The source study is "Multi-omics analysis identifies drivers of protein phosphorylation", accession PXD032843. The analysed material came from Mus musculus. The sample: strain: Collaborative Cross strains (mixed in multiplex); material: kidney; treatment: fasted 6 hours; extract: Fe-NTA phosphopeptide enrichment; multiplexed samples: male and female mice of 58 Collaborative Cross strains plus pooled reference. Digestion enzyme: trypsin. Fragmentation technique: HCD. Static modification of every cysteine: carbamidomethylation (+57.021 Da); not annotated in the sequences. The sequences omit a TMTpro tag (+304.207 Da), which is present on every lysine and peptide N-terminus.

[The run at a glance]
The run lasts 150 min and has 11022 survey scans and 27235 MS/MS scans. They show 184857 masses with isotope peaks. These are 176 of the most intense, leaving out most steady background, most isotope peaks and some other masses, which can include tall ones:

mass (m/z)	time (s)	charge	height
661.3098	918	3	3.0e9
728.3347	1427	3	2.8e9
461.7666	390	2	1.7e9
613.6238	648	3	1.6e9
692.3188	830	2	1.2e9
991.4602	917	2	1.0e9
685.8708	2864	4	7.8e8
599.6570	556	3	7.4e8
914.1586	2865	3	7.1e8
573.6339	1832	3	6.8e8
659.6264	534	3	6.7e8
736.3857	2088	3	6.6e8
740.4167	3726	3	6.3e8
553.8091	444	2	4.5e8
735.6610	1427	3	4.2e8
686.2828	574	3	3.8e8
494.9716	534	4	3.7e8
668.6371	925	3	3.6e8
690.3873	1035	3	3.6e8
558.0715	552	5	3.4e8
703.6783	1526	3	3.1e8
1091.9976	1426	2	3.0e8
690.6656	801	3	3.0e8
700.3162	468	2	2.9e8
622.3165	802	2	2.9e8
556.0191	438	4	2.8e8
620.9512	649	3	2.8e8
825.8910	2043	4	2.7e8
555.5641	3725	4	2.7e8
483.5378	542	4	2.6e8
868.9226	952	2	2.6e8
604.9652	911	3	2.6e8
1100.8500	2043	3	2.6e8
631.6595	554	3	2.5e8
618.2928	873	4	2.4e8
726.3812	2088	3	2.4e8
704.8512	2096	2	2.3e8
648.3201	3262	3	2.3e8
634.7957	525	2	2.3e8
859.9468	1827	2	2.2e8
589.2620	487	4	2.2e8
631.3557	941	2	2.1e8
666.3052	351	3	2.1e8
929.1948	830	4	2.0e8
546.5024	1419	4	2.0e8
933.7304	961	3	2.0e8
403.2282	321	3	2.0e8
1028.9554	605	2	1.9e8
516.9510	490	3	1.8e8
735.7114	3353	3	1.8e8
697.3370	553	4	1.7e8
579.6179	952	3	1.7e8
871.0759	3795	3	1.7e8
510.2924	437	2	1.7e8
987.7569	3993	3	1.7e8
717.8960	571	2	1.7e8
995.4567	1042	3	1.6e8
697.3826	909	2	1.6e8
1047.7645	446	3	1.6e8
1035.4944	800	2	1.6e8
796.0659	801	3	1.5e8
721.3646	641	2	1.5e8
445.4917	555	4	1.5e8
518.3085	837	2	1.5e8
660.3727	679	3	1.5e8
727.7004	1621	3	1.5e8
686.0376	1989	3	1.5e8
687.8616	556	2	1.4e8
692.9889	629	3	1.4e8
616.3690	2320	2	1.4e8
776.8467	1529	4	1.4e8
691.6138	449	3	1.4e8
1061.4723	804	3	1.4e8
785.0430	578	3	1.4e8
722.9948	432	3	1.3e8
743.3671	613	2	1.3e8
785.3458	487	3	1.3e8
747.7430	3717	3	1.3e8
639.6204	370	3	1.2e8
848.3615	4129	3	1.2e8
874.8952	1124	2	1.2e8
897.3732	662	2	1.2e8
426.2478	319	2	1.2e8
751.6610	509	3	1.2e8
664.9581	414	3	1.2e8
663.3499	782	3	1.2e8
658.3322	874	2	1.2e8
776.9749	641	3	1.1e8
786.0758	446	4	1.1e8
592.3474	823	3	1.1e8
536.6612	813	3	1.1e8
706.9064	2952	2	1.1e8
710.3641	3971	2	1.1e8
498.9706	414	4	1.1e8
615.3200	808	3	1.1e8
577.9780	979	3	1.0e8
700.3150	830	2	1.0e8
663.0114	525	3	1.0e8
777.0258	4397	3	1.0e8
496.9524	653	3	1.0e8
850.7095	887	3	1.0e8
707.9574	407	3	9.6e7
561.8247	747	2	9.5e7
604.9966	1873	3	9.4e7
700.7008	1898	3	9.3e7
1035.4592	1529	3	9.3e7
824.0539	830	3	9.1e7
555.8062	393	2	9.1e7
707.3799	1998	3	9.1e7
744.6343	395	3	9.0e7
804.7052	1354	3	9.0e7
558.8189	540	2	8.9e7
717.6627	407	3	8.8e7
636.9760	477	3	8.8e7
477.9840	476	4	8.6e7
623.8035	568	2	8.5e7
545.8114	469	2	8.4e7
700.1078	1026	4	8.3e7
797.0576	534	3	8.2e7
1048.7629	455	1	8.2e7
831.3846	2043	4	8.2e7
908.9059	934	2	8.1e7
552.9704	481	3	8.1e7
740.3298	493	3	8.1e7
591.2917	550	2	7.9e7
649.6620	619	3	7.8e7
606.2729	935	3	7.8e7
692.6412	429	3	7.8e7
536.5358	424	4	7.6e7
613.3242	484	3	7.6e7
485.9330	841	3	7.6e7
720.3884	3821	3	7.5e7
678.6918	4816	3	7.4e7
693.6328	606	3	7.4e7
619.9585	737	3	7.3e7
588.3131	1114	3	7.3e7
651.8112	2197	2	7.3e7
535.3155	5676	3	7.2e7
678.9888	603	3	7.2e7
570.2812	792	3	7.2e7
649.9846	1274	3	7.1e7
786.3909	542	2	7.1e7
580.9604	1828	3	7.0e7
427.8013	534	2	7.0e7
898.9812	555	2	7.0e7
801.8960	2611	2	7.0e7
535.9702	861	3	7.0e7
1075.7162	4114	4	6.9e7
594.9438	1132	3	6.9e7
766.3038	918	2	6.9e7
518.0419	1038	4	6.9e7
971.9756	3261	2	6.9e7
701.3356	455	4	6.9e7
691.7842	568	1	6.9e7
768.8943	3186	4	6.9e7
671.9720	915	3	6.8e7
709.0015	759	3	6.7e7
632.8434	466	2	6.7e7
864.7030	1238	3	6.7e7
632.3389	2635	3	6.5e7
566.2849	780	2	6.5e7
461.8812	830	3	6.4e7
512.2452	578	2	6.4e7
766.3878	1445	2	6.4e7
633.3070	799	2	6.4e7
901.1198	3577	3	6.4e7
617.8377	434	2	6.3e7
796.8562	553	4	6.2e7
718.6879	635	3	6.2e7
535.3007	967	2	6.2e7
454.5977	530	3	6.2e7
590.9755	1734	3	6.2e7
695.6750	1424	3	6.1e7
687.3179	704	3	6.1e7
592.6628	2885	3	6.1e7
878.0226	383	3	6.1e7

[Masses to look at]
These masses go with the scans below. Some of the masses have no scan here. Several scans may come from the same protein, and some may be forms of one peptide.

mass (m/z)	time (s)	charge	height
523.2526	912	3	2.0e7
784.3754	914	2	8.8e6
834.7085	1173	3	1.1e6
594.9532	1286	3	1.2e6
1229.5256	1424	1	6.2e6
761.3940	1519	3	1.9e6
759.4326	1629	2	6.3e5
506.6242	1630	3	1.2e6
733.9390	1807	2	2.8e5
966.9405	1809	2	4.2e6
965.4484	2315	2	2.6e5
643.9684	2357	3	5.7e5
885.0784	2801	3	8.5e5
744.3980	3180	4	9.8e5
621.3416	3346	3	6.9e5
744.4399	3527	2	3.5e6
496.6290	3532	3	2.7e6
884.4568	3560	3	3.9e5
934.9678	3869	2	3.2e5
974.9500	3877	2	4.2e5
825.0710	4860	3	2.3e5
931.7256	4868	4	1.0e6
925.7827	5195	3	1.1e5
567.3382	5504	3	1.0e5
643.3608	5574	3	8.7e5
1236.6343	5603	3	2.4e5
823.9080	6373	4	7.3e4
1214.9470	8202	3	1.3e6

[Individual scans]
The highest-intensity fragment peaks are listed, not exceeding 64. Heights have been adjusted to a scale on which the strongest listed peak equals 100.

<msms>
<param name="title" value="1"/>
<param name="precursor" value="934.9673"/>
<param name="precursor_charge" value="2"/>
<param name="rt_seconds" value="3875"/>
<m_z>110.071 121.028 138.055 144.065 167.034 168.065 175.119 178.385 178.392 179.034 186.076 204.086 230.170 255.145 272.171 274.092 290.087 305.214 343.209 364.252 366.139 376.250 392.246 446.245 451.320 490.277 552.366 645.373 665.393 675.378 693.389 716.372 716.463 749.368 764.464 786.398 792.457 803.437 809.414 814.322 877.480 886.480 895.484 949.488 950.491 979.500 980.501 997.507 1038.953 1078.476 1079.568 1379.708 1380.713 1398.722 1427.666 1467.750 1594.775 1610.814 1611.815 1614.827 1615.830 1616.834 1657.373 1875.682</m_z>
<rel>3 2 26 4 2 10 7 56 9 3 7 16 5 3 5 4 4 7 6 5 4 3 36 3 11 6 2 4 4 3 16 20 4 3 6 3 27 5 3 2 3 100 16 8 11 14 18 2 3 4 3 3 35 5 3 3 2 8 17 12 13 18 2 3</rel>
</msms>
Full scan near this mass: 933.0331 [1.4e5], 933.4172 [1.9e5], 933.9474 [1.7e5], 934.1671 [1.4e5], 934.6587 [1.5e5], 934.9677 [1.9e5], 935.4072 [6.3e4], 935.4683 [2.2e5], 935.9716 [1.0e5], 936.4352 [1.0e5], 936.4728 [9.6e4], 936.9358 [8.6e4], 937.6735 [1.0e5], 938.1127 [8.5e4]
Ion assignments:
- b1, 392.246
- b5, 792.457
- y6, 716.372
- b4, 693.389
- y9-H3PO4, 979.500
- y1, 175.119
- whole tag, 305.214
- y4, 490.277
- y3, 343.209
- a5, 764.464
- a1, 364.252
- y2, 272.171
- a4, 665.393
- b4-H2O, 675.378
- y2-NH3, 255.145
Putative peptide: SPGFVPPS[Phospho]PEFAPR, 0.99
Source protein: Zinc finger protein 768 (Znf768, Q8R0T2)

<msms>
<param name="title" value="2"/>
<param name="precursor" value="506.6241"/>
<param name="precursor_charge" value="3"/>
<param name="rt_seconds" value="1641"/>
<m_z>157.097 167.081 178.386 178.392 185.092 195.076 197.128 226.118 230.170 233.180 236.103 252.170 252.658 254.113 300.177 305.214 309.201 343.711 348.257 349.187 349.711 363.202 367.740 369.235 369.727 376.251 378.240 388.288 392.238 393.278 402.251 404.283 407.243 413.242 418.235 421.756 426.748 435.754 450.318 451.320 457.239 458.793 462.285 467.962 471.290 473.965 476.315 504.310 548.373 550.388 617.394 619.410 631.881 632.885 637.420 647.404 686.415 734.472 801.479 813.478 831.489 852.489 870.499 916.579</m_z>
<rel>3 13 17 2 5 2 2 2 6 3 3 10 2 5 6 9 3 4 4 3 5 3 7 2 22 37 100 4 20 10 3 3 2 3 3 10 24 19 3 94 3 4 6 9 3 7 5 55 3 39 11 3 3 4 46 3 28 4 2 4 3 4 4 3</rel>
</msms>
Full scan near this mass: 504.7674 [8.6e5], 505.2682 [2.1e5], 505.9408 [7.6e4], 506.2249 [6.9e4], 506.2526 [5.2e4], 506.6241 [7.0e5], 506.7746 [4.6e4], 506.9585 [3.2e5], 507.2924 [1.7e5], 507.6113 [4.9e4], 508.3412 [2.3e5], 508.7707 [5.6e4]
Ion assignments:
- y1, 451.320
- b2, 504.310
- y3, 637.420
- y2, 550.388
- b1, 376.251
- b4-H3PO4, 686.415
- int. PS-H2O, 167.081
- b3, 617.394
- whole tag, 305.214
- y4 2+, 367.740
- prec-H3PO4 3+, 473.965
- int. PS, 185.092
- a2, 476.315
- b6-H3PO4, 870.499
- y4, 734.472
- a1, 348.257
- y6-H3PO4 2+, 458.793
- y3-H2O, 619.410
- y5-H3PO4 2+, 402.251
- int. PS-CO, 157.097
- y6-H3PO4, 916.579
Putative peptide: AQLS[Phospho]PSVK, 0.99
Source protein: Biorientation of chromosomes in cell division protein 1-like 1 (Bod1l, E9Q6J5)

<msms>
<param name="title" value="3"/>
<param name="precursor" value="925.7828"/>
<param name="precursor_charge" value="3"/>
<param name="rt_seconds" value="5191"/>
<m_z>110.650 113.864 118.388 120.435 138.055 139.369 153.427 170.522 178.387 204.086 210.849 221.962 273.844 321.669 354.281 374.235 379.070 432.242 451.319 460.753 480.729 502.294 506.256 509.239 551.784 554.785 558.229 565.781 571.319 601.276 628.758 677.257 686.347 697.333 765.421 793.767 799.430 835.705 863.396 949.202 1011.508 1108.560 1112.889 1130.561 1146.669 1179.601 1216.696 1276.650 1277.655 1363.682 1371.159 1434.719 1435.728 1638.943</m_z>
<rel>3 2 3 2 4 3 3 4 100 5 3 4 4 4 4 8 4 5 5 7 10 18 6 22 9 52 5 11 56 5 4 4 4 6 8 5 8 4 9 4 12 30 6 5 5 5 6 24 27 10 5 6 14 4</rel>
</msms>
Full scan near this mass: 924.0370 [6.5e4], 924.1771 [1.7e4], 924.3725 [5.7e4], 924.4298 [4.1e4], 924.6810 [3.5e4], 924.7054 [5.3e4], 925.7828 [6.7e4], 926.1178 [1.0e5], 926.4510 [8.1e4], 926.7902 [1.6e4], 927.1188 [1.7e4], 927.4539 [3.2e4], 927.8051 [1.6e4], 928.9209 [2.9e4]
Ion assignments:
- y5, 571.319
- y10 2+, 554.785
- y10, 1108.560
- y12 M+1, 1277.655
- y12, 1276.650
- b2-H3PO4, 502.294
- y9, 1011.508
- y13, 1363.682
- b5-H3PO4, 863.396
- y7, 799.430
- y9 2+, 506.256
- y14, 1434.719
- b8-H3PO4, 1130.561
- y11, 1179.601
- y6, 686.347
Putative peptide: S[Phospho]QPPS[Phospho]PGLIASPAPPDLDPEAVR, 0.99
Source protein: Rootletin (Crocc, Q8CJ40)

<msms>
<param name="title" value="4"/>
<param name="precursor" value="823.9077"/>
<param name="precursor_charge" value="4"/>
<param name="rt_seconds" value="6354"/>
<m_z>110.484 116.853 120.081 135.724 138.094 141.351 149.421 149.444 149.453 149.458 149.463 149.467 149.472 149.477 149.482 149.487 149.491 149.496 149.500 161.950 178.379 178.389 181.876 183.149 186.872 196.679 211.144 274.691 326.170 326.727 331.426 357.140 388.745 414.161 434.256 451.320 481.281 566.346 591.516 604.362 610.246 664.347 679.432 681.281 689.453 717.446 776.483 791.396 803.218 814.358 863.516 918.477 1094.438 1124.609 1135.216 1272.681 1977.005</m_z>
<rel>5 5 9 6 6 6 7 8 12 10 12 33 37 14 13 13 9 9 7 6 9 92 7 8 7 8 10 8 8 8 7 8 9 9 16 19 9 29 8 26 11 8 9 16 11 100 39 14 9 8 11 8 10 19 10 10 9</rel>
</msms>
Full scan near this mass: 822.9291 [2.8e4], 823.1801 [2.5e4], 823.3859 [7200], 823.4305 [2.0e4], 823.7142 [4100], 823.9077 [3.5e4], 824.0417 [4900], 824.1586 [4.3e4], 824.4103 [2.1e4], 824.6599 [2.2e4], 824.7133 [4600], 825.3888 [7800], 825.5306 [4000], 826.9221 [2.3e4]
Ion assignments:
- b4, 717.446
- y4, 776.483
- y2, 566.346
- b3, 604.362
- y1, 451.320
- y8, 1124.609
- b1, 434.256
- y5, 863.516
- a4, 689.453
- immonium F, 120.081
- y4 2+, 388.745
- y3, 679.432
- int. GPSD, 357.140
- int. PLD, 326.170
Putative peptide: EGLLPAS[Phospho]DQEAGGPSDIFSSSSPLDK, 0.60; or EGLLPASDQEAGGPS[Phospho]DIFSSSSPLDK, 0.25
Localization is not certain.
Source protein: WASH complex subunit 2 (Washc2, Q6PGL7)

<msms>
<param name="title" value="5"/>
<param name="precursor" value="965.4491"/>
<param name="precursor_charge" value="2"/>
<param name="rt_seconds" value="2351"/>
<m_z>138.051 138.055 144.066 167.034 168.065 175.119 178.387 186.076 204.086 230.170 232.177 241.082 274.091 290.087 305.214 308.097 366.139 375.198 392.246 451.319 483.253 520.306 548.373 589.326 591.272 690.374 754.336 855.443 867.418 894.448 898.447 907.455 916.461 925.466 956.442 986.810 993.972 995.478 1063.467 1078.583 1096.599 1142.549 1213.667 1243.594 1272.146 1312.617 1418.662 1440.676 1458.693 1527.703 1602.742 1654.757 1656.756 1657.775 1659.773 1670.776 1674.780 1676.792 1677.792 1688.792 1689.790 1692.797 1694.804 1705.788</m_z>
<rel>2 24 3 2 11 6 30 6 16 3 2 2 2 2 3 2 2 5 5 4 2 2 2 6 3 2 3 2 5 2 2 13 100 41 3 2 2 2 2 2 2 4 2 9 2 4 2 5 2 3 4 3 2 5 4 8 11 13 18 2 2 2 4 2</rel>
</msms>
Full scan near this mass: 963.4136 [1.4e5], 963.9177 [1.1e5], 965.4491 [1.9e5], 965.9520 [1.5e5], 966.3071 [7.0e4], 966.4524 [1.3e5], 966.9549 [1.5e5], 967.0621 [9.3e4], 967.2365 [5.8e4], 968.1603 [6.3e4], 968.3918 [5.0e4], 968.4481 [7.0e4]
Ion assignments:
- prec-H3PO4 2+, 916.461
- y10, 1243.594
- y1, 175.119
- b3-H3PO4, 589.326
- b1, 392.246
- y12-H3PO4, 1440.676
- y3, 375.198
- y7, 867.418
- y9, 1142.549
- y11-H3PO4, 1312.617
- y6, 754.336
- y5, 591.272
- whole tag, 305.214
- prec-H2O 2+, 956.442
- b7-H3PO4, 1078.583
- y8, 995.478
- b2, 520.306
- b4-H3PO4, 690.374
- b6, 1063.467
Putative peptide: SQS[Phospho]TFQLYSEAER, 0.98
Source protein: Protein Shroom3 (Shroom3, Q9QXN0)

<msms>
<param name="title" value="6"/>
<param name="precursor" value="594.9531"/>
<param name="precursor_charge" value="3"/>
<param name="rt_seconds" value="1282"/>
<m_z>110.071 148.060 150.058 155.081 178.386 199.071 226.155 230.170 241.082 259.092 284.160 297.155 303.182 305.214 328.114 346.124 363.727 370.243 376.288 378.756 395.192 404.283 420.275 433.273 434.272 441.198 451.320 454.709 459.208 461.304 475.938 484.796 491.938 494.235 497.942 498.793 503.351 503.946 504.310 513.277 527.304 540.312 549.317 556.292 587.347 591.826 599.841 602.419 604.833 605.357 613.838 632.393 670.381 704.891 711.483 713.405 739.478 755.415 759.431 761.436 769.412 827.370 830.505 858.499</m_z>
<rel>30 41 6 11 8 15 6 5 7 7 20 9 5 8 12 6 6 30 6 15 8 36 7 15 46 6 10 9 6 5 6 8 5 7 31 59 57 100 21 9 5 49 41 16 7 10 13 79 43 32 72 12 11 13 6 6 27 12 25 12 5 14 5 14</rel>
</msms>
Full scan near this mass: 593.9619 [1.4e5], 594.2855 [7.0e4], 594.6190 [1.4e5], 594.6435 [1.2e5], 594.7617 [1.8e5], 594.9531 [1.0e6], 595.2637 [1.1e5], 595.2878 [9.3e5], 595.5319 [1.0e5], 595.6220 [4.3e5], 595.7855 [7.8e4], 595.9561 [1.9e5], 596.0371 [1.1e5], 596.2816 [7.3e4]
Ion assignments:
- b3, 602.419
- b8 2+, 613.838
- b6 2+, 498.793
- b2, 503.351
- b7-H2O 2+, 540.312
- b5 2+, 434.272
- b8-H2O 2+, 604.833
- y1, 148.060
- b7 2+, 549.317
- b1, 404.283
- b4 2+, 370.243
- immonium H, 110.071
- b4, 739.478
- b10-H3PO4 2+, 704.891
- b9 2+, 670.381
- whole tag, 305.214
- y2-H2O, 259.092
- int. VHQE, 494.235
- a1, 376.288
- a4, 711.483
- y3-H3PO4, 346.124
- y4-H3PO4, 459.208
- b11-H3PO4 2+, 769.412
Putative peptide: VVVHQETEIS[Phospho]EE, 0.80; or VVVHQET[Phospho]EISEE, 0.20
Localization is not certain.
Source protein: Protein 4.1 (Epb41, A0A068WAQ5)

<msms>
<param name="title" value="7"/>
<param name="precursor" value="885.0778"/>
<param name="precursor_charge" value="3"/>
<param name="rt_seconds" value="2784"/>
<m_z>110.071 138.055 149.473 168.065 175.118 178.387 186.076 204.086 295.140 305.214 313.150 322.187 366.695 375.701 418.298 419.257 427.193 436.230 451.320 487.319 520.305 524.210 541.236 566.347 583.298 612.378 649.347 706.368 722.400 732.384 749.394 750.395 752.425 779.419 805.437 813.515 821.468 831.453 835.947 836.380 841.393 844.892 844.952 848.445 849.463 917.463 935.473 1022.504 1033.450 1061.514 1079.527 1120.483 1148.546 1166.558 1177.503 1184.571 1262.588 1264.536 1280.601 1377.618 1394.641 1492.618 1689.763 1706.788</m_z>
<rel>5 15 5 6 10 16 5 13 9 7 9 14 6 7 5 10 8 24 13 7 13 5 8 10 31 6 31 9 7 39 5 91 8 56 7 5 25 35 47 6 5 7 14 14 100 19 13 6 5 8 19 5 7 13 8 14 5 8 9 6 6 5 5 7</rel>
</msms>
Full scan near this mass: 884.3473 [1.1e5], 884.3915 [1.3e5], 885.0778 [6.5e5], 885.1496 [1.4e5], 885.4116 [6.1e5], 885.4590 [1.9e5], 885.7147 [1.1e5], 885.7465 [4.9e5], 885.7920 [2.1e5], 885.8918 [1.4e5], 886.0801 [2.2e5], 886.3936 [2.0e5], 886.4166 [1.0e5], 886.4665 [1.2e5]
Ion assignments:
- b5, 849.463
- b4, 750.395
- y6, 779.419
- b4-H2O, 732.384
- b5-H2O, 831.453
- b3, 649.347
- y4, 583.298
- a5, 821.468
- y3, 436.230
- y10-H3PO4, 1079.527
- y2, 322.187
- y7-H3PO4, 848.445
- y8-H3PO4, 935.473
- y11-H3PO4, 1166.558
- b2, 520.305
- b1, 419.257
- y1, 175.118
- int. PSQ-H2O, 295.140
- int. PSQ, 313.150
- y12-H3PO4, 1280.601
- int. PSQNN, 541.236
- int. PSQN, 427.193
- y10, 1177.503
- y11, 1264.536
- y16-H3PO4, 1706.788
- a4, 722.400
- whole tag, 305.214
- y13-H3PO4, 1394.641
- y9-H3PO4, 1022.504
- y9, 1120.483
- y8, 1033.450
- y13, 1492.618
Putative peptide: NTETVPSQNNSGSSS[Phospho]PVFNFR, 0.95
Source protein: Isoform 10 of Calmodulin-regulated spectrin-associated protein 3 (Camsap3, Q80VC9-10) (or a close relative)

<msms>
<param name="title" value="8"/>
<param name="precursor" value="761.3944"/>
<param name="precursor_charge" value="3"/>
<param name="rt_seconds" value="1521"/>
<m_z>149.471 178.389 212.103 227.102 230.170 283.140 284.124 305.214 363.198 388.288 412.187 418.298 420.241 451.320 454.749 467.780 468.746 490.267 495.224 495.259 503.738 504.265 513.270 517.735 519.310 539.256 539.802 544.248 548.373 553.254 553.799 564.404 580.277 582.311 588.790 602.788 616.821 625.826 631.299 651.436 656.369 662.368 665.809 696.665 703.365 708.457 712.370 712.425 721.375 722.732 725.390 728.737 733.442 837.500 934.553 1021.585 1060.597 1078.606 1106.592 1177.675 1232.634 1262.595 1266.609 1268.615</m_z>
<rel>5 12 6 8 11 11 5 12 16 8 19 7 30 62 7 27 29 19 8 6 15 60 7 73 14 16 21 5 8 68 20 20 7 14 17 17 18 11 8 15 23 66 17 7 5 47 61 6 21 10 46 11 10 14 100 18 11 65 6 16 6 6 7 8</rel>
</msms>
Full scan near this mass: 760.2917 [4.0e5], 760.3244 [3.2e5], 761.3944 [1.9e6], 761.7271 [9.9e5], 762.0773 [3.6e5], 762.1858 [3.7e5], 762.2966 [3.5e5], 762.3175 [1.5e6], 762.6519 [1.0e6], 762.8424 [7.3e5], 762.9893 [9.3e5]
Ion assignments:
- y6, 934.553
- b6 2+, 517.735
- b7 2+, 553.254
- y8, 1078.606
- y1, 451.320
- b7-H3PO4 2+, 504.265
- y4, 708.457
- b4-H3PO4, 725.390
- b1, 420.241
- b6-H3PO4 2+, 468.746
- y6 2+, 467.780
- b3, 656.369
- y8 2+, 539.802
- y2, 564.404
- b8-H3PO4 2+, 553.799
- b4 2+, 412.187
- y7, 1021.585
- b8 2+, 602.788
- b10-H2O 2+, 665.809
- b4-H3PO4 2+, 363.198
- y9, 1177.675
- y3, 651.436
- b9-H3PO4 2+, 582.311
- b2, 519.310
- y5, 837.500
- whole tag, 305.214
- y8-H2O, 1060.597
- b10-H3PO4 2+, 625.826
- prec-H3PO4 3+, 728.737
- int. PNA, 283.140
- b9 2+, 631.299
- int. PE, 227.102
- int. PN, 212.103
- b8-H3PO4, 1106.592
- b7-H2O 2+, 544.248
- int. PEG, 284.124
Putative peptide: DVHS[Phospho]PNAVGSPEGSLK, 0.99
Source protein: Zinc finger protein 768 (Znf768, Q8R0T2)

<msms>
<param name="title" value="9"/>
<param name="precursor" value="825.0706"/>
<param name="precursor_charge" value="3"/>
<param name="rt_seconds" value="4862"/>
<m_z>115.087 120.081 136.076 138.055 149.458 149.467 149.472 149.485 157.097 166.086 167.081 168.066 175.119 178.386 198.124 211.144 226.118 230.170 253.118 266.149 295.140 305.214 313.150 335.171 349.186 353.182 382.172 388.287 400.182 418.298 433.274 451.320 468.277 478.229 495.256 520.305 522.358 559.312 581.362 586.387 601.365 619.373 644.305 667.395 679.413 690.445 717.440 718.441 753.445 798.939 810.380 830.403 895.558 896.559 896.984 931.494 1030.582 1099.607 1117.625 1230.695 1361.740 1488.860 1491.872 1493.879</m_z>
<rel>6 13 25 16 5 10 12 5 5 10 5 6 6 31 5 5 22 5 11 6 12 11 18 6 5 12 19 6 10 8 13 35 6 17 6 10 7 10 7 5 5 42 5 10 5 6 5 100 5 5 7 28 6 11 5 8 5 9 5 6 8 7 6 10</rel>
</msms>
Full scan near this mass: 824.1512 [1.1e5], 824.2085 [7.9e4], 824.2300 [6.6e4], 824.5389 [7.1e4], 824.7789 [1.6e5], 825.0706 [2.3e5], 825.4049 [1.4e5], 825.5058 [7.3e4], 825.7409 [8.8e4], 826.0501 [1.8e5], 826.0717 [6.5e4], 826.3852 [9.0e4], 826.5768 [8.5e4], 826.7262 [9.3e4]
Ion assignments:
- b4, 718.441
- b3, 619.373
- y8, 830.403
- int. PSQ, 313.150
- y4, 478.229
- b1, 433.274
- immonium F, 120.081
- int. PPAS, 353.182
- int. PSQ-H2O, 295.140
- whole tag, 305.214
- y2, 253.118
- y1, 166.086
- b2, 520.305
- int. PSQS, 400.182
- b8-H2O, 1099.607
- b10, 1361.740
- int. PPA, 266.149
- b9, 1230.695
- a4, 690.445
- int. PSQSLM, 644.305
- b3-H2O, 601.365
- b7, 1030.582
- b8, 1117.625
Putative peptide: QSVVPSQSLMTT[Phospho]PPASPQSF, 0.65; or QSVVPSQSLMTTPPAS[Phospho]PQSF, 0.20; or QSVVPSQSLMT[Phospho]TPPASPQSF, 0.10
Localization is not certain.
Source protein: Protein 4.1 (Epb41, A0A068WAQ5)

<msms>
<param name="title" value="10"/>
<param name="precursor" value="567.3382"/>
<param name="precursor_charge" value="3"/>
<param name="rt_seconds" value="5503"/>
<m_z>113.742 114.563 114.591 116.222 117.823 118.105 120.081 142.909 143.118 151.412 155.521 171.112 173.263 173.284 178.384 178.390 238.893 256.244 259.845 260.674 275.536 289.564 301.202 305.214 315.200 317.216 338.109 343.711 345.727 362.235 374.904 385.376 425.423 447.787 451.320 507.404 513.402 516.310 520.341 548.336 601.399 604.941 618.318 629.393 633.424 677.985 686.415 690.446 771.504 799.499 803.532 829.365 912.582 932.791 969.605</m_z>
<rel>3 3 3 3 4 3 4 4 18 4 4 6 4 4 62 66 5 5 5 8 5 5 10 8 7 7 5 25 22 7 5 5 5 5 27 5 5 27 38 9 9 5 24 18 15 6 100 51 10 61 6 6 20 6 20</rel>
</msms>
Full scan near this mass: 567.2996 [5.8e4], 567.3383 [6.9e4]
Ion assignments:
- b5, 686.415
- b6, 799.499
- y4-H3PO4, 690.446
- y2-H3PO4, 520.341
- y1, 451.320
- b3, 516.310
- y2, 618.318
- y4-H3PO4 2+, 345.727
- b8, 969.605
- b7, 912.582
- b4, 629.393
- int. GI-CO, 143.118
- y3-H3PO4, 633.424
- a6, 771.504
- a4, 601.399
- y2-H3PO4 2+, 260.674
- whole tag, 305.214
- b1, 362.235
- y3-H3PO4 2+, 317.216
- y5-H3PO4, 803.532
- int. GI, 171.112
- int. GIS[Phospho], 338.109
Putative peptide: GPGIGLLGIS[Phospho]K, 0.99
Source protein: Acyl-coenzyme A thioesterase 1 (Acot1, O55137) (or a close relative)

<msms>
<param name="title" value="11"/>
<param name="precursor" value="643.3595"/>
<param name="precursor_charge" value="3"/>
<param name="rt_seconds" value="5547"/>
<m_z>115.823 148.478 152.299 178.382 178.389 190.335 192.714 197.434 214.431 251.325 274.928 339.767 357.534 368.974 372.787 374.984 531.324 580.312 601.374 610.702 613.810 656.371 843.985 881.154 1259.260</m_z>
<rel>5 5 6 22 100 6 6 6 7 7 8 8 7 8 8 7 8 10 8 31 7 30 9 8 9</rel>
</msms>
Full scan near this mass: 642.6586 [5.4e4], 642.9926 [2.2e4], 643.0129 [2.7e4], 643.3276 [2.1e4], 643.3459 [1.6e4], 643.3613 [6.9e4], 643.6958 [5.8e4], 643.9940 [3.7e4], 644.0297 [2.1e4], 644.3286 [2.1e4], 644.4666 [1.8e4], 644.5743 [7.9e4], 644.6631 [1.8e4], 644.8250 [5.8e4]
Ion assignments: nothing assigned
Putative peptide: unassigned

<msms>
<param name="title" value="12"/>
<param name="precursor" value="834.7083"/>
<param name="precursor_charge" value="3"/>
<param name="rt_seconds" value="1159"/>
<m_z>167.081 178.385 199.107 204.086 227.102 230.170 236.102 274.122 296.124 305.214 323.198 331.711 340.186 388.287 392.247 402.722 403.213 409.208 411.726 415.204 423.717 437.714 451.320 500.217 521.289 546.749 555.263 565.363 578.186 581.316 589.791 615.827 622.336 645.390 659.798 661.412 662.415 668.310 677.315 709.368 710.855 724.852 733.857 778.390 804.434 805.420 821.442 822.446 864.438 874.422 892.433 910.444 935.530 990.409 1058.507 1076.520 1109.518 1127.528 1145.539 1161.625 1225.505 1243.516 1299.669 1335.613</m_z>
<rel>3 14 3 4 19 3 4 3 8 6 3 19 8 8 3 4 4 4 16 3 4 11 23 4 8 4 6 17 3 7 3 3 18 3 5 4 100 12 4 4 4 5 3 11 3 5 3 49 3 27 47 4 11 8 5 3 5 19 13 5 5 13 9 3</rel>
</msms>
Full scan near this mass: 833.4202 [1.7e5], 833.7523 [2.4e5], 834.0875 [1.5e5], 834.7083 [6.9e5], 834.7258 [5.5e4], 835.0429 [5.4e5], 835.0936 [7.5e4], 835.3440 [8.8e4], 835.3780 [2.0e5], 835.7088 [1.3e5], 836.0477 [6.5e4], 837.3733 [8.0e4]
Ion assignments:
- y3, 662.415
- y4, 822.446
- b6-H3PO4, 892.433
- y1, 451.320
- y3 2+, 331.711
- int. PE, 227.102
- b3, 622.336
- y2, 565.363
- y4 2+, 411.726
- b9-H3PO4, 1243.516
- b5-H3PO4, 778.390
- y5, 935.530
- int. PEI, 340.186
- b6, 990.409
- b2, 521.289
- y7 2+, 581.316
- whole tag, 305.214
- y4-NH3, 805.420
- y7, 1161.625
- int. PEIC, 500.217
- b4, 709.368
- y4-NH3 2+, 403.213
- int. PSS[Phospho]PE, 578.186
- int. IC, 274.122
- int. PE-CO, 199.107
- y3-NH3, 645.390
- b8-H3PO4, 1076.520
- y8-H3PO4 2+, 615.827
- y4-H2O, 804.434
- y3-NH3 2+, 323.198
- b1, 392.247
Putative peptide: SETSS[Phospho]NPSS[Phospho]PEICPNK, 0.80; or SETSSNPS[Phospho]S[Phospho]PEICPNK, 0.10
Localization is not certain.
Source protein: Rap1 GTPase-activating protein 2 (Rap1gap2, Q5SVL6)

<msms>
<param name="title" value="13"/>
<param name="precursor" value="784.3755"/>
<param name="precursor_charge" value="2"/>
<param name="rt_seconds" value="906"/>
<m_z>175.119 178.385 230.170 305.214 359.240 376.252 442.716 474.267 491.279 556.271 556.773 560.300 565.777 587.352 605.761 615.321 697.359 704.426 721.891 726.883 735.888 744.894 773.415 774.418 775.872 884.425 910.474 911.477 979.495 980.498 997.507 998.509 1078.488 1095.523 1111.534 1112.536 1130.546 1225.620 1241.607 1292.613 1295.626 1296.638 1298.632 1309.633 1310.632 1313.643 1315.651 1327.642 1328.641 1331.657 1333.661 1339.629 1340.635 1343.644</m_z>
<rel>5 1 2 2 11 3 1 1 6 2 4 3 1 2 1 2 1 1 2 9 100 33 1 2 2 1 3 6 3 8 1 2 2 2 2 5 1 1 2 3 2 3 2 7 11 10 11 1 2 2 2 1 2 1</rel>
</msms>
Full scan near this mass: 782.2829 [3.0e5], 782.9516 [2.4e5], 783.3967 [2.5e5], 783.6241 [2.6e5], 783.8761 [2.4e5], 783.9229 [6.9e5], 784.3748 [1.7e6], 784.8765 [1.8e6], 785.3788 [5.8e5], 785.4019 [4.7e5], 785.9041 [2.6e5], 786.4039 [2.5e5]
Ion assignments:
- y3, 359.240
- b2, 491.279
- y1, 175.119
- b3-H3PO4, 560.300
- y8, 910.474
- b1, 376.252
- y9-H3PO4, 979.495
- y5, 587.352
- b8-H3PO4, 1111.534
- b8-H3PO4 2+, 556.271
- whole tag, 305.214
- y7, 773.415
- b4-H3PO4, 697.359
- y4, 474.267
Putative peptide: ADS[Phospho]HGELDLAR, 0.99
Source protein: Acyl-coenzyme A thioesterase 1 (Acot1, O55137) (or a close relative)

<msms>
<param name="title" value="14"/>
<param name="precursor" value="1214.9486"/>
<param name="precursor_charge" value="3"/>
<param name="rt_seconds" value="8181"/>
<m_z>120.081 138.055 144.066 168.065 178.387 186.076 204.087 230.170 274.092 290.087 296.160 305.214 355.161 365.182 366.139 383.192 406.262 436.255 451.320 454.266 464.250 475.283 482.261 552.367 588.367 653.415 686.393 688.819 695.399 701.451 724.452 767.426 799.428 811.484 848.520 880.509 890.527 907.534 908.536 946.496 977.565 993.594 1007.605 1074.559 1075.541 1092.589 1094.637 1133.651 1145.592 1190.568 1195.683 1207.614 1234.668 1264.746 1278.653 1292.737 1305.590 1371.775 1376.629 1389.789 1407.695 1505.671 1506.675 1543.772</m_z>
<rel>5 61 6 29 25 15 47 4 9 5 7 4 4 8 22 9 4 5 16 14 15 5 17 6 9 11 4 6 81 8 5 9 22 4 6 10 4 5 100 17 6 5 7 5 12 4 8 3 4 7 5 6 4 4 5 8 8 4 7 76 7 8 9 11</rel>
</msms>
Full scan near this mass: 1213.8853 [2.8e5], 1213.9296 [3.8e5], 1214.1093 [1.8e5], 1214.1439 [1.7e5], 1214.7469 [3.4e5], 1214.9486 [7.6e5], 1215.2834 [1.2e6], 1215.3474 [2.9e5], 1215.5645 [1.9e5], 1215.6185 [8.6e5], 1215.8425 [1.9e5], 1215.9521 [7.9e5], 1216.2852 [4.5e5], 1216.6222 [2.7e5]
Ion assignments:
- y6, 908.536
- y11 2+, 695.399
- y11, 1389.789
- b4, 799.428
- int. PPTSV, 482.261
- b5, 946.496
- y1, 451.320
- b6, 1075.541
- y3, 653.415
- b3-H3PO4, 588.367
- b10 M+1, 1506.675
- int. PPTS, 383.192
- b4-H3PO4, 701.451
- b8, 1305.590
- y10, 1292.737
- b10, 1505.671
- y8, 1094.637
- b7, 1190.568
- int. PPT, 296.160
- b10-H3PO4, 1407.695
- y7, 1007.605
- b9, 1376.629
- b6-H3PO4, 977.565
- y2, 552.367
- b8-H3PO4, 1207.614
- b5-H3PO4, 848.520
- y4, 724.452
- b2-H3PO4, 475.283
- y9, 1195.683
- b9-H3PO4, 1278.653
- immonium F, 120.081
- y6-H2O, 890.527
- y11-H2O, 1371.775
- b7-H3PO4, 1092.589
- y5, 811.484
- whole tag, 305.214
- y11-H2O 2+, 686.393
- b1, 406.262
Putative peptide: TS[Phospho]LLFEDDAESGSSLFGLPPTSVPSATTK, 0.98
Source protein: WASH complex subunit 2 (Washc2, Q6PGL7)

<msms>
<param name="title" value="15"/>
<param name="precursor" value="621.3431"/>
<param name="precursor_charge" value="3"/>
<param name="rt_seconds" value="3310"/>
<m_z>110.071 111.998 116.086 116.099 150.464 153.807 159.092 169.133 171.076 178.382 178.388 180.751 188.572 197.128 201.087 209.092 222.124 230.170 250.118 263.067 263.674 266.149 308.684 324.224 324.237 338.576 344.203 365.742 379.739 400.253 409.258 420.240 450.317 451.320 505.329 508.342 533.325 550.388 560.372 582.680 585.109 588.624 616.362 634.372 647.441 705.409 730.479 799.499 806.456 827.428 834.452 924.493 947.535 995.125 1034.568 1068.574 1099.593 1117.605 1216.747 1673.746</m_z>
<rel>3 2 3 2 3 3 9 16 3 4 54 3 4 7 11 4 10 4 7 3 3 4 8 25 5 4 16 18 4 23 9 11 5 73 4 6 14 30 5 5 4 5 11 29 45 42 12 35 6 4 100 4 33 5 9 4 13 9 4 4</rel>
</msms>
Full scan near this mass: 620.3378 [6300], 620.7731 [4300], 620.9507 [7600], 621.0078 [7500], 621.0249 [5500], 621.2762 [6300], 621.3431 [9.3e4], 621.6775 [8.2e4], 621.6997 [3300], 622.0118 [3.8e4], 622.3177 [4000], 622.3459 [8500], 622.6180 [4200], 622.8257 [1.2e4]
Ion assignments:
- b5, 834.452
- y1, 451.320
- y3, 647.441
- b4, 705.409
- b6, 947.535
- y2, 550.388
- b3, 634.372
- y3 2+, 324.224
- y4-H3PO4 2+, 365.742
- int. PV-CO, 169.133
- b2, 533.325
- y4-H3PO4, 730.479
- b1, 420.240
- b3-H2O, 616.362
- int. AE, 201.087
- y5-H3PO4 2+, 409.258
- b8-H3PO4, 1117.605
- b7, 1034.568
- int. PV, 197.128
- a5, 806.456
- a2, 505.329
Putative peptide: DITAELST[Phospho]PVK, 0.99
Source protein: Aftiphilin (Aftph, Q80WT5)

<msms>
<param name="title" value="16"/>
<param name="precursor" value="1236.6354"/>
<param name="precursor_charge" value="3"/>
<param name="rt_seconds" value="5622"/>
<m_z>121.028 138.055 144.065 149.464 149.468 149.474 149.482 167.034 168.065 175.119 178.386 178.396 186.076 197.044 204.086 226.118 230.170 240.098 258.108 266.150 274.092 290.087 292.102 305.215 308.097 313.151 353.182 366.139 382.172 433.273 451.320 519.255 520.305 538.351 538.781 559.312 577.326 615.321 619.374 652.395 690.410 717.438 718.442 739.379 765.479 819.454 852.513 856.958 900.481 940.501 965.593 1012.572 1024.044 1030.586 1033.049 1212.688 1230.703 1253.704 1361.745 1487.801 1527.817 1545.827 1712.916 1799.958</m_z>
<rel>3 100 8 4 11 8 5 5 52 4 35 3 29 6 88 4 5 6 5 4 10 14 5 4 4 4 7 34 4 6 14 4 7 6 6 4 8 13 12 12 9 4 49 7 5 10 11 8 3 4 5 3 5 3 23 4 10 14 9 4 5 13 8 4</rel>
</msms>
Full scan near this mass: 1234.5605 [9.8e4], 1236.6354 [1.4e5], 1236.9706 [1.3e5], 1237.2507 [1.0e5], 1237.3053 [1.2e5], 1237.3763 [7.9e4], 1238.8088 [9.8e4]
Ion assignments:
- b4, 718.442
- y18 2+, 1033.049
- y1, 451.320
- y10, 1253.704
- b12-H3PO4, 1545.827
- y3, 652.395
- b3, 619.374
- y5, 852.513
- b9, 1230.703
- b10, 1361.745
- y14, 1712.916
- y14 2+, 856.958
- int. PPAS, 353.182
- b2, 520.305
- y2, 538.351
- b1, 433.273
- y4, 765.479
- y6, 965.593
- y18-H2O 2+, 1024.044
- y15, 1799.958
- int. PSQ, 313.151
- whole tag, 305.215
- b9-H2O, 1212.688
- int. PPA, 266.150
- y12, 1487.801
- b7-H2O, 1012.572
- y15 2+, 900.481
- b7, 1030.586
Putative peptide: QSVVPSQSLMTT[Phospho]PPASPQSFGSGSLSINSK, 0.75; or QSVVPSQSLMT[Phospho]TPPASPQSFGSGSLSINSK, 0.20
Localization is not certain.
Source protein: Protein 4.1 (Epb41, A0A068WAQ5)

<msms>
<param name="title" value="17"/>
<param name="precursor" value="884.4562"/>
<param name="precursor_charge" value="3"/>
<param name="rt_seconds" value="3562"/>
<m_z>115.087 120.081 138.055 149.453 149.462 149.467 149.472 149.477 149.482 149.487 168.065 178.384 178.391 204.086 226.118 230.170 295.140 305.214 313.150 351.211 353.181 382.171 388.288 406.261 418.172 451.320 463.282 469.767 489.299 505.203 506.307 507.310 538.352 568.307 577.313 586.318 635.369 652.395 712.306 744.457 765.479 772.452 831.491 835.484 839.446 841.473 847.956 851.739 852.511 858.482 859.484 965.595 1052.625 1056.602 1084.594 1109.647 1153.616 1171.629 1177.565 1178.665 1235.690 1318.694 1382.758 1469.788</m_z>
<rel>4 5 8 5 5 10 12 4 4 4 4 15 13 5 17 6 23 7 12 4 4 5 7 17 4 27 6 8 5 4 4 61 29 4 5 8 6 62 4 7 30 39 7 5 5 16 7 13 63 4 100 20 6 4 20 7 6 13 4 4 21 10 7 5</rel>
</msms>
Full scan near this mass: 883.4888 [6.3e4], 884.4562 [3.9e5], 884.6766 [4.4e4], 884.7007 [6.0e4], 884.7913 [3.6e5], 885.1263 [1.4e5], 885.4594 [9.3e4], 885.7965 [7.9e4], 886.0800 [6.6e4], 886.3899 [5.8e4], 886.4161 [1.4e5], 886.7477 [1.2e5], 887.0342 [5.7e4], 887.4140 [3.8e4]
Ion assignments:
- b6, 859.484
- y5, 852.511
- y3, 652.395
- b2, 507.310
- b5, 772.452
- y4, 765.479
- y2, 538.352
- y1, 451.320
- int. SPQ-H2O, 295.140
- y10-H3PO4, 1235.690
- y6, 965.595
- b8, 1084.594
- int. PQ, 226.118
- b1, 406.261
- b6-H2O, 841.473
- b9, 1171.629
- int. SPQ, 313.150
- b10, 1318.694
- a6, 831.491
- y14-H3PO4 2+, 847.956
- whole tag, 305.214
- y8, 1109.647
- a5, 744.457
- y11-H3PO4, 1382.758
- y3-NH3, 635.369
- y7, 1052.625
- b9-H2O, 1153.616
- immonium F, 120.081
- b2-H2O, 489.299
- y5-NH3, 835.484
- y12-H3PO4, 1469.788
- int. PPAS, 353.181
- y9-H3PO4, 1178.665
- a8, 1056.602
Putative peptide: TTPPASPQSFGS[Phospho]GSLSINSK, 0.98
Source protein: Protein 4.1 (Epb41, A0A068WAQ5)

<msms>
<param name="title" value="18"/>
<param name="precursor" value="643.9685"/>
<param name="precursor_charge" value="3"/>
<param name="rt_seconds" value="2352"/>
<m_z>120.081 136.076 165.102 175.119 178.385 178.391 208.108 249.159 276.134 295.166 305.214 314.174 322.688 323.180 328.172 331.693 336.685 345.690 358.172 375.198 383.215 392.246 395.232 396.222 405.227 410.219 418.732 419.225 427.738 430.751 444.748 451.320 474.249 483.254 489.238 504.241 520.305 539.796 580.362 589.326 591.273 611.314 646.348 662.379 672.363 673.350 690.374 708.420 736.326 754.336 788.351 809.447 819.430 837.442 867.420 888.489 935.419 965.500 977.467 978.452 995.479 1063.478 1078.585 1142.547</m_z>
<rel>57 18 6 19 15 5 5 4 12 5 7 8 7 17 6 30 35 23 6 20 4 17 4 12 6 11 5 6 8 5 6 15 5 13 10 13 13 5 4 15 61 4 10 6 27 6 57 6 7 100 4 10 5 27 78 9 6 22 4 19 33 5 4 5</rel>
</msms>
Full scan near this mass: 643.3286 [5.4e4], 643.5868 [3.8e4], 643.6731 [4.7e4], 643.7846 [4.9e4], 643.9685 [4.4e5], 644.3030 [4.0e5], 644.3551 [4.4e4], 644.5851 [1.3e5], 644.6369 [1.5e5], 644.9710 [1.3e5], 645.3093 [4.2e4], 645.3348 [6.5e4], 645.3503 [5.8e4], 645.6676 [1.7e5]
The same neutral mass as scan 5, in a different charge state and at about the same time. Shared peaks include scan 5's b6, y1, y3, y5, y6, y7, y8 and y9.
Ion assignments:
- y6, 754.336
- y7, 867.420
- y5, 591.273
- b4-H3PO4, 690.374
- immonium F, 120.081
- y8, 995.479
- b5-H3PO4, 837.442
- b6-H3PO4, 965.500
- y3, 375.198
- y8-NH3, 978.452
- y1, 175.119
- immonium Y, 136.076
- b1, 392.246
- b3-H3PO4, 589.326
- b2, 520.305
- y4, 504.241
- int. FQ, 276.134
- y8-H2O 2+, 489.238
- whole tag, 305.214
- y6-H2O, 736.326
- b5, 935.419
- y3-NH3, 358.172
- y9, 1142.547
- b6, 1063.478
- prec-H3PO4 3+, 611.314
- b7-H3PO4, 1078.585
- b4, 788.351
- y8-H2O, 977.467
Putative peptide: SQS[Phospho]TFQLYSEAER, 0.98
Source protein: Protein Shroom3 (Shroom3, Q9QXN0)

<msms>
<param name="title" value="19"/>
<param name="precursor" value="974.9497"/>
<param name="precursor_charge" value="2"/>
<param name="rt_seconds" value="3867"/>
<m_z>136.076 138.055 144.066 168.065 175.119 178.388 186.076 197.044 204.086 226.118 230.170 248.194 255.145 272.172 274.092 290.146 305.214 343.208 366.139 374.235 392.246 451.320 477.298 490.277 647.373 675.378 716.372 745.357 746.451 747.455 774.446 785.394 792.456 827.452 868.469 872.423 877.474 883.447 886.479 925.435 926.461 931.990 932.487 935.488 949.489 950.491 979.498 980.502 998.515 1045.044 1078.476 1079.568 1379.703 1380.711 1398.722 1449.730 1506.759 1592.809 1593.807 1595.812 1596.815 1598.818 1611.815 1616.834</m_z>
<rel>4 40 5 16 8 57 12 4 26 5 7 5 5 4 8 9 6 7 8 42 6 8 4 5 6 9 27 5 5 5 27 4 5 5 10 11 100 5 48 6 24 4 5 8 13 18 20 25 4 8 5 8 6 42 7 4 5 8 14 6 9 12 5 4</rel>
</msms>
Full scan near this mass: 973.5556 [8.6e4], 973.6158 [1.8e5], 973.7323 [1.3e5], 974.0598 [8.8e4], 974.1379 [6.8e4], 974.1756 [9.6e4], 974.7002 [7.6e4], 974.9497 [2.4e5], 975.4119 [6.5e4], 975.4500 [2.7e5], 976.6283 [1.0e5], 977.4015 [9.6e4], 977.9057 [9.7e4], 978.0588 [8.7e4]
Compared with scan 1, this peptide measures about 79.96 Da heavier. The peaks in common include scan 1's y1, y2, y3, y4 and y6. Shifted by that mass: scan 1's b5 to 872.423.
Ion assignments:
- y6, 716.372
- b5-H3PO4, 774.446
- y9-H3PO4 M+1, 980.502
- y9-H3PO4, 979.498
- b5, 872.423
- b4-H3PO4, 675.378
- y1, 175.119
- y3, 343.208
- whole tag, 305.214
- y13-H3PO4, 1379.703
- y2-NH3, 255.145
- y4, 490.277
- y7-H3PO4, 785.394
- y2, 272.172
Putative peptide: S[Phospho]PGFVPPS[Phospho]PEFAPR, 0.99
Source protein: Zinc finger protein 768 (Znf768, Q8R0T2)

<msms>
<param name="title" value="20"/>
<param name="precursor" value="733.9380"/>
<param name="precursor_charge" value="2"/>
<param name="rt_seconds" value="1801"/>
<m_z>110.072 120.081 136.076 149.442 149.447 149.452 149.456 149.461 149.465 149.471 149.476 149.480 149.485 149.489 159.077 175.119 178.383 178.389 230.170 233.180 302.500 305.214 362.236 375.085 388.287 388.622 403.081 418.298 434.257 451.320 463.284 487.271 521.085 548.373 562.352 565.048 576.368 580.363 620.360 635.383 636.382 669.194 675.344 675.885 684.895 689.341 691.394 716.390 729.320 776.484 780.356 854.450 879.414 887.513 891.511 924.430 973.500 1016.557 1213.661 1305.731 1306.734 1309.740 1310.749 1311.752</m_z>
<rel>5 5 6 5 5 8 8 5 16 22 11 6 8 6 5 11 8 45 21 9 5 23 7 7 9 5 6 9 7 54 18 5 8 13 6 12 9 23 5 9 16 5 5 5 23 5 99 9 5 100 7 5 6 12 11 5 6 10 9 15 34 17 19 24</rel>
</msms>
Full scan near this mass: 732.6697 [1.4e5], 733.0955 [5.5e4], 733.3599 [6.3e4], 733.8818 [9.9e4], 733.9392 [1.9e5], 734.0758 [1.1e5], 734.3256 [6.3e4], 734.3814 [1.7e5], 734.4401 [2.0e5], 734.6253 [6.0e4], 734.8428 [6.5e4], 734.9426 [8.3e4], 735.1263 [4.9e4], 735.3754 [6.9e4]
Ion assignments:
- y4, 776.484
- b4, 691.394
- y1, 451.320
- whole tag, 305.214
- y2, 580.363
- b2, 463.284
- a3, 548.373
- b6, 887.513
- y5, 891.511
- b7, 1016.557
- b3, 576.368
- b1, 362.236
- y2-H2O, 562.352
Putative peptide: GTLDPVEK, 0.90
Source protein: Heat shock cognate 71 kDa protein (Hspa8, P63017)

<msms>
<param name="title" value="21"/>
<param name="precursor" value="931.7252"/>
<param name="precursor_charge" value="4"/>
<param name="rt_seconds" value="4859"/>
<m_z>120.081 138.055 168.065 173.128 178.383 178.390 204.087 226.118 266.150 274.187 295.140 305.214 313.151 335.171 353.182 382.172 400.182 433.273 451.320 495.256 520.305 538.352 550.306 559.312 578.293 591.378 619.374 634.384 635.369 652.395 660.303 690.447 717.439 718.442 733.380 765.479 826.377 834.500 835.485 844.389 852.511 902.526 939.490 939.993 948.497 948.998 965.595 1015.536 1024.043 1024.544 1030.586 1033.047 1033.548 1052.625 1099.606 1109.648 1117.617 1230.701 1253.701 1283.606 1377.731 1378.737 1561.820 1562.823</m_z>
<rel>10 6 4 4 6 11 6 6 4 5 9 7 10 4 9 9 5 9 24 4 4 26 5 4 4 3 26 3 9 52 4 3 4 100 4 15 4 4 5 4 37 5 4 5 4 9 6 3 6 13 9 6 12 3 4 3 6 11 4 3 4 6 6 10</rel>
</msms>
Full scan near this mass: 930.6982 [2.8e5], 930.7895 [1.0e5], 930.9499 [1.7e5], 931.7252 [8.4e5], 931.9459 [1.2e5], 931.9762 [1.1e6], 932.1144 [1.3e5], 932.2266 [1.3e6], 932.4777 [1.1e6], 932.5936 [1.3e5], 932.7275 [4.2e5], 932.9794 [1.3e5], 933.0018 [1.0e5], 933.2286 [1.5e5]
Against scan 17, the neutral mass is about 1072.52 Da heavier. Shared peaks include scan 17's y1, y2, y3, y4, y5, y6, y7 and y8.
Ion assignments:
- b4, 718.442
- y3, 652.395
- y5, 852.511
- b3, 619.374
- y2, 538.352
- y1, 451.320
- y4, 765.479
- y18-H3PO4 2+ M+1, 1024.544
- b9, 1230.701
- int. PSQ, 313.151
- b12-H2O M+1, 1562.823
- immonium F, 120.081
- y3-NH3, 635.369
- b7, 1030.586
- int. PSQ-H2O, 295.140
- b1, 433.273
- whole tag, 305.214
- y6, 965.595
- b8, 1117.617
- b12-H2O, 1561.820
- y18-H3PO4 2+, 1024.043
- b10 M+1, 1378.737
- int. PQ, 226.118
- b6, 902.526
- int. PSQS, 400.182
- y5-NH3, 835.485
- int. PSQSLM[Oxidation], 660.303
- b2, 520.305
- b10, 1377.731
- int. PPA, 266.150
- b8-H2O, 1099.606
- y10, 1253.701
- y5-H2O, 834.500
- y3-H2O, 634.384
- a3, 591.378
- y8, 1109.648
- a4, 690.447
- y7, 1052.625
Putative peptide: QSVVPSQSLM[Oxidation]TTPPAS[Phospho]PQSFGSGSLSINSK, 0.65; or QSVVPSQSLM[Oxidation]TTPPASPQS[Phospho]FGSGSLSINSK, 0.15; or QSVVPSQSLM[Oxidation]TT[Phospho]PPASPQSFGSGSLSINSK, 0.10
Localization is not certain.
Source protein: Protein 4.1 (Epb41, A0A068WAQ5)

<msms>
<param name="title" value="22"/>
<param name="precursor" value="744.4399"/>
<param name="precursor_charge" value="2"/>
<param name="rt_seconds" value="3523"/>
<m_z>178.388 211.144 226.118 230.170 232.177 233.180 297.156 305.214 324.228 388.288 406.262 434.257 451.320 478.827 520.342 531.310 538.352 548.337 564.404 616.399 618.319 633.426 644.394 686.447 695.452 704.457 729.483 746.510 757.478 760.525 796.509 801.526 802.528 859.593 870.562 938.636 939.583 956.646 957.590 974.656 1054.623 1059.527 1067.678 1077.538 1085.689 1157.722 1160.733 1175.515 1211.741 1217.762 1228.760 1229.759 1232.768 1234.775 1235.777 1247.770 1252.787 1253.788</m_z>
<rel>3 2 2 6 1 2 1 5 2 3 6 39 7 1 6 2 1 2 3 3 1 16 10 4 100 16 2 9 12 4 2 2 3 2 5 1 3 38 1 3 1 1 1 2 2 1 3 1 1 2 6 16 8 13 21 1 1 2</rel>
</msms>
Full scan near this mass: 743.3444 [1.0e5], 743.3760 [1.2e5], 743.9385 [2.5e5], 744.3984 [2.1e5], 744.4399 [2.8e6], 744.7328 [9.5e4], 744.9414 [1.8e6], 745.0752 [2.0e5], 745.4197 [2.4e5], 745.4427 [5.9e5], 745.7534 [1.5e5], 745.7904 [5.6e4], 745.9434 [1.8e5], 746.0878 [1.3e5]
Ion assignments:
- prec-H3PO4 2+, 695.452
- b1, 434.257
- y6-H3PO4, 956.646
- y3-H3PO4, 633.426
- b4, 757.478
- b3, 644.394
- y4-H3PO4, 746.510
- y1, 451.320
- a1, 406.262
- y2-H3PO4, 520.342
- whole tag, 305.214
- b5, 870.562
- b6-H3PO4, 939.583
- a3, 616.399
- a4, 729.483
- int. PL, 211.144
- y5-H3PO4, 859.593
- int. PLI, 324.228
- b2, 531.310
- y6, 1054.623
- y6-H3PO4 2+, 478.827
- y2, 618.319
Putative peptide: EPLIIS[Phospho]K, 0.90; or EPLILS[Phospho]K, 0.05
Mass alone cannot separate the I and L versions.
Source protein: Protein Shroom3 (Shroom3, Q9QXN0) (or a close relative)

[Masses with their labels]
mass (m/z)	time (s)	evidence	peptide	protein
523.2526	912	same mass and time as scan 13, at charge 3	ADS[Phospho]HGELDLAR	Acot1 (or a close relative)
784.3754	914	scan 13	ADS[Phospho]HGELDLAR	Acot1 (or a close relative)
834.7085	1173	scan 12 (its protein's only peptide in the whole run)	SETSS[Phospho]NPSS[Phospho]PEICPNK (site uncertain)	Rap1gap2 (rests on one peptide)
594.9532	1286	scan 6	VVVHQETEIS[Phospho]EE (site uncertain)	Epb41
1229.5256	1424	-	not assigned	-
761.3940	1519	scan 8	DVHS[Phospho]PNAVGSPEGSLK	Znf768
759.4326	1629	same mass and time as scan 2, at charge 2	AQLS[Phospho]PSVK	Bod1l
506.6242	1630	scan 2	AQLS[Phospho]PSVK	Bod1l
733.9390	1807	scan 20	GTLDPVEK	Hspa8
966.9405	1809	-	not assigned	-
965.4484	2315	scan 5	SQS[Phospho]TFQLYSEAER	Shroom3
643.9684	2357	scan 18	SQS[Phospho]TFQLYSEAER	Shroom3
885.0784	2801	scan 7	NTETVPSQNNSGSSS[Phospho]PVFNFR	Camsap3 (or a close relative)
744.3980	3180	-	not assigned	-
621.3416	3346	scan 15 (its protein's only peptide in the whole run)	DITAELST[Phospho]PVK	Aftph (rests on one peptide)
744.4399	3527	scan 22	EPLIIS[Phospho]K	Shroom3 (or a close relative)
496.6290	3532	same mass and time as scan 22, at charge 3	EPLIIS[Phospho]K	Shroom3 (or a close relative)
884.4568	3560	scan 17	TTPPASPQSFGS[Phospho]GSLSINSK	Epb41
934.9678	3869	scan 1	SPGFVPPS[Phospho]PEFAPR	Znf768
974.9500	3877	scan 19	S[Phospho]PGFVPPS[Phospho]PEFAPR	Znf768
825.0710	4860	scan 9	QSVVPSQSLMTT[Phospho]PPASPQSF (site uncertain)	Epb41
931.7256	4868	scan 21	QSVVPSQSLM[Oxidation]TTPPAS[Phospho]PQSFGSGSLSINSK (site uncertain)	Epb41
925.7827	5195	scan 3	S[Phospho]QPPS[Phospho]PGLIASPAPPDLDPEAVR	Crocc
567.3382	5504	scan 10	GPGIGLLGIS[Phospho]K	Acot1 (or a close relative)
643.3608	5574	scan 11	not assigned	-
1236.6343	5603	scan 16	QSVVPSQSLMTT[Phospho]PPASPQSFGSGSLSINSK (site uncertain)	Epb41
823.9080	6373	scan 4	EGLLPAS[Phospho]DQEAGGPSDIFSSSSPLDK (site uncertain)	Washc2
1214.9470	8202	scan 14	TS[Phospho]LLFEDDAESGSSLFGLPPTSVPSATTK	Washc2

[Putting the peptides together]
- Scans 1, 8 and 19: 2 peptides of Zinc finger protein 768 (Znf768, Q8R0T2). These scans cover residues 14-29 and 93-106 of its 568 residues.
- Scans 4 and 14: 2 peptides of WASH complex subunit 2 (Washc2, Q6PGL7). These scans cover residues 683-711 and 762-787 of its 1334 residues.
- Scans 5, 18 and 22: 2 peptides of Protein Shroom3 (Shroom3, Q9QXN0). These scans cover residues 49-55 and 886-898 of its 1986 residues. 1 of the peptides could also come from a close relative.
- Scans 6, 9, 16, 17 and 21: 4 peptides of Protein 4.1 (Epb41, A0A068WAQ5). These scans cover residues 509-538 and 754-765 of its 765 residues.
- Scans 10 and 13: 2 peptides of Acyl-coenzyme A thioesterase 1 (Acot1, O55137). These scans cover residues 54-64 and 223-233 of its 419 residues. Each could also come from a close relative.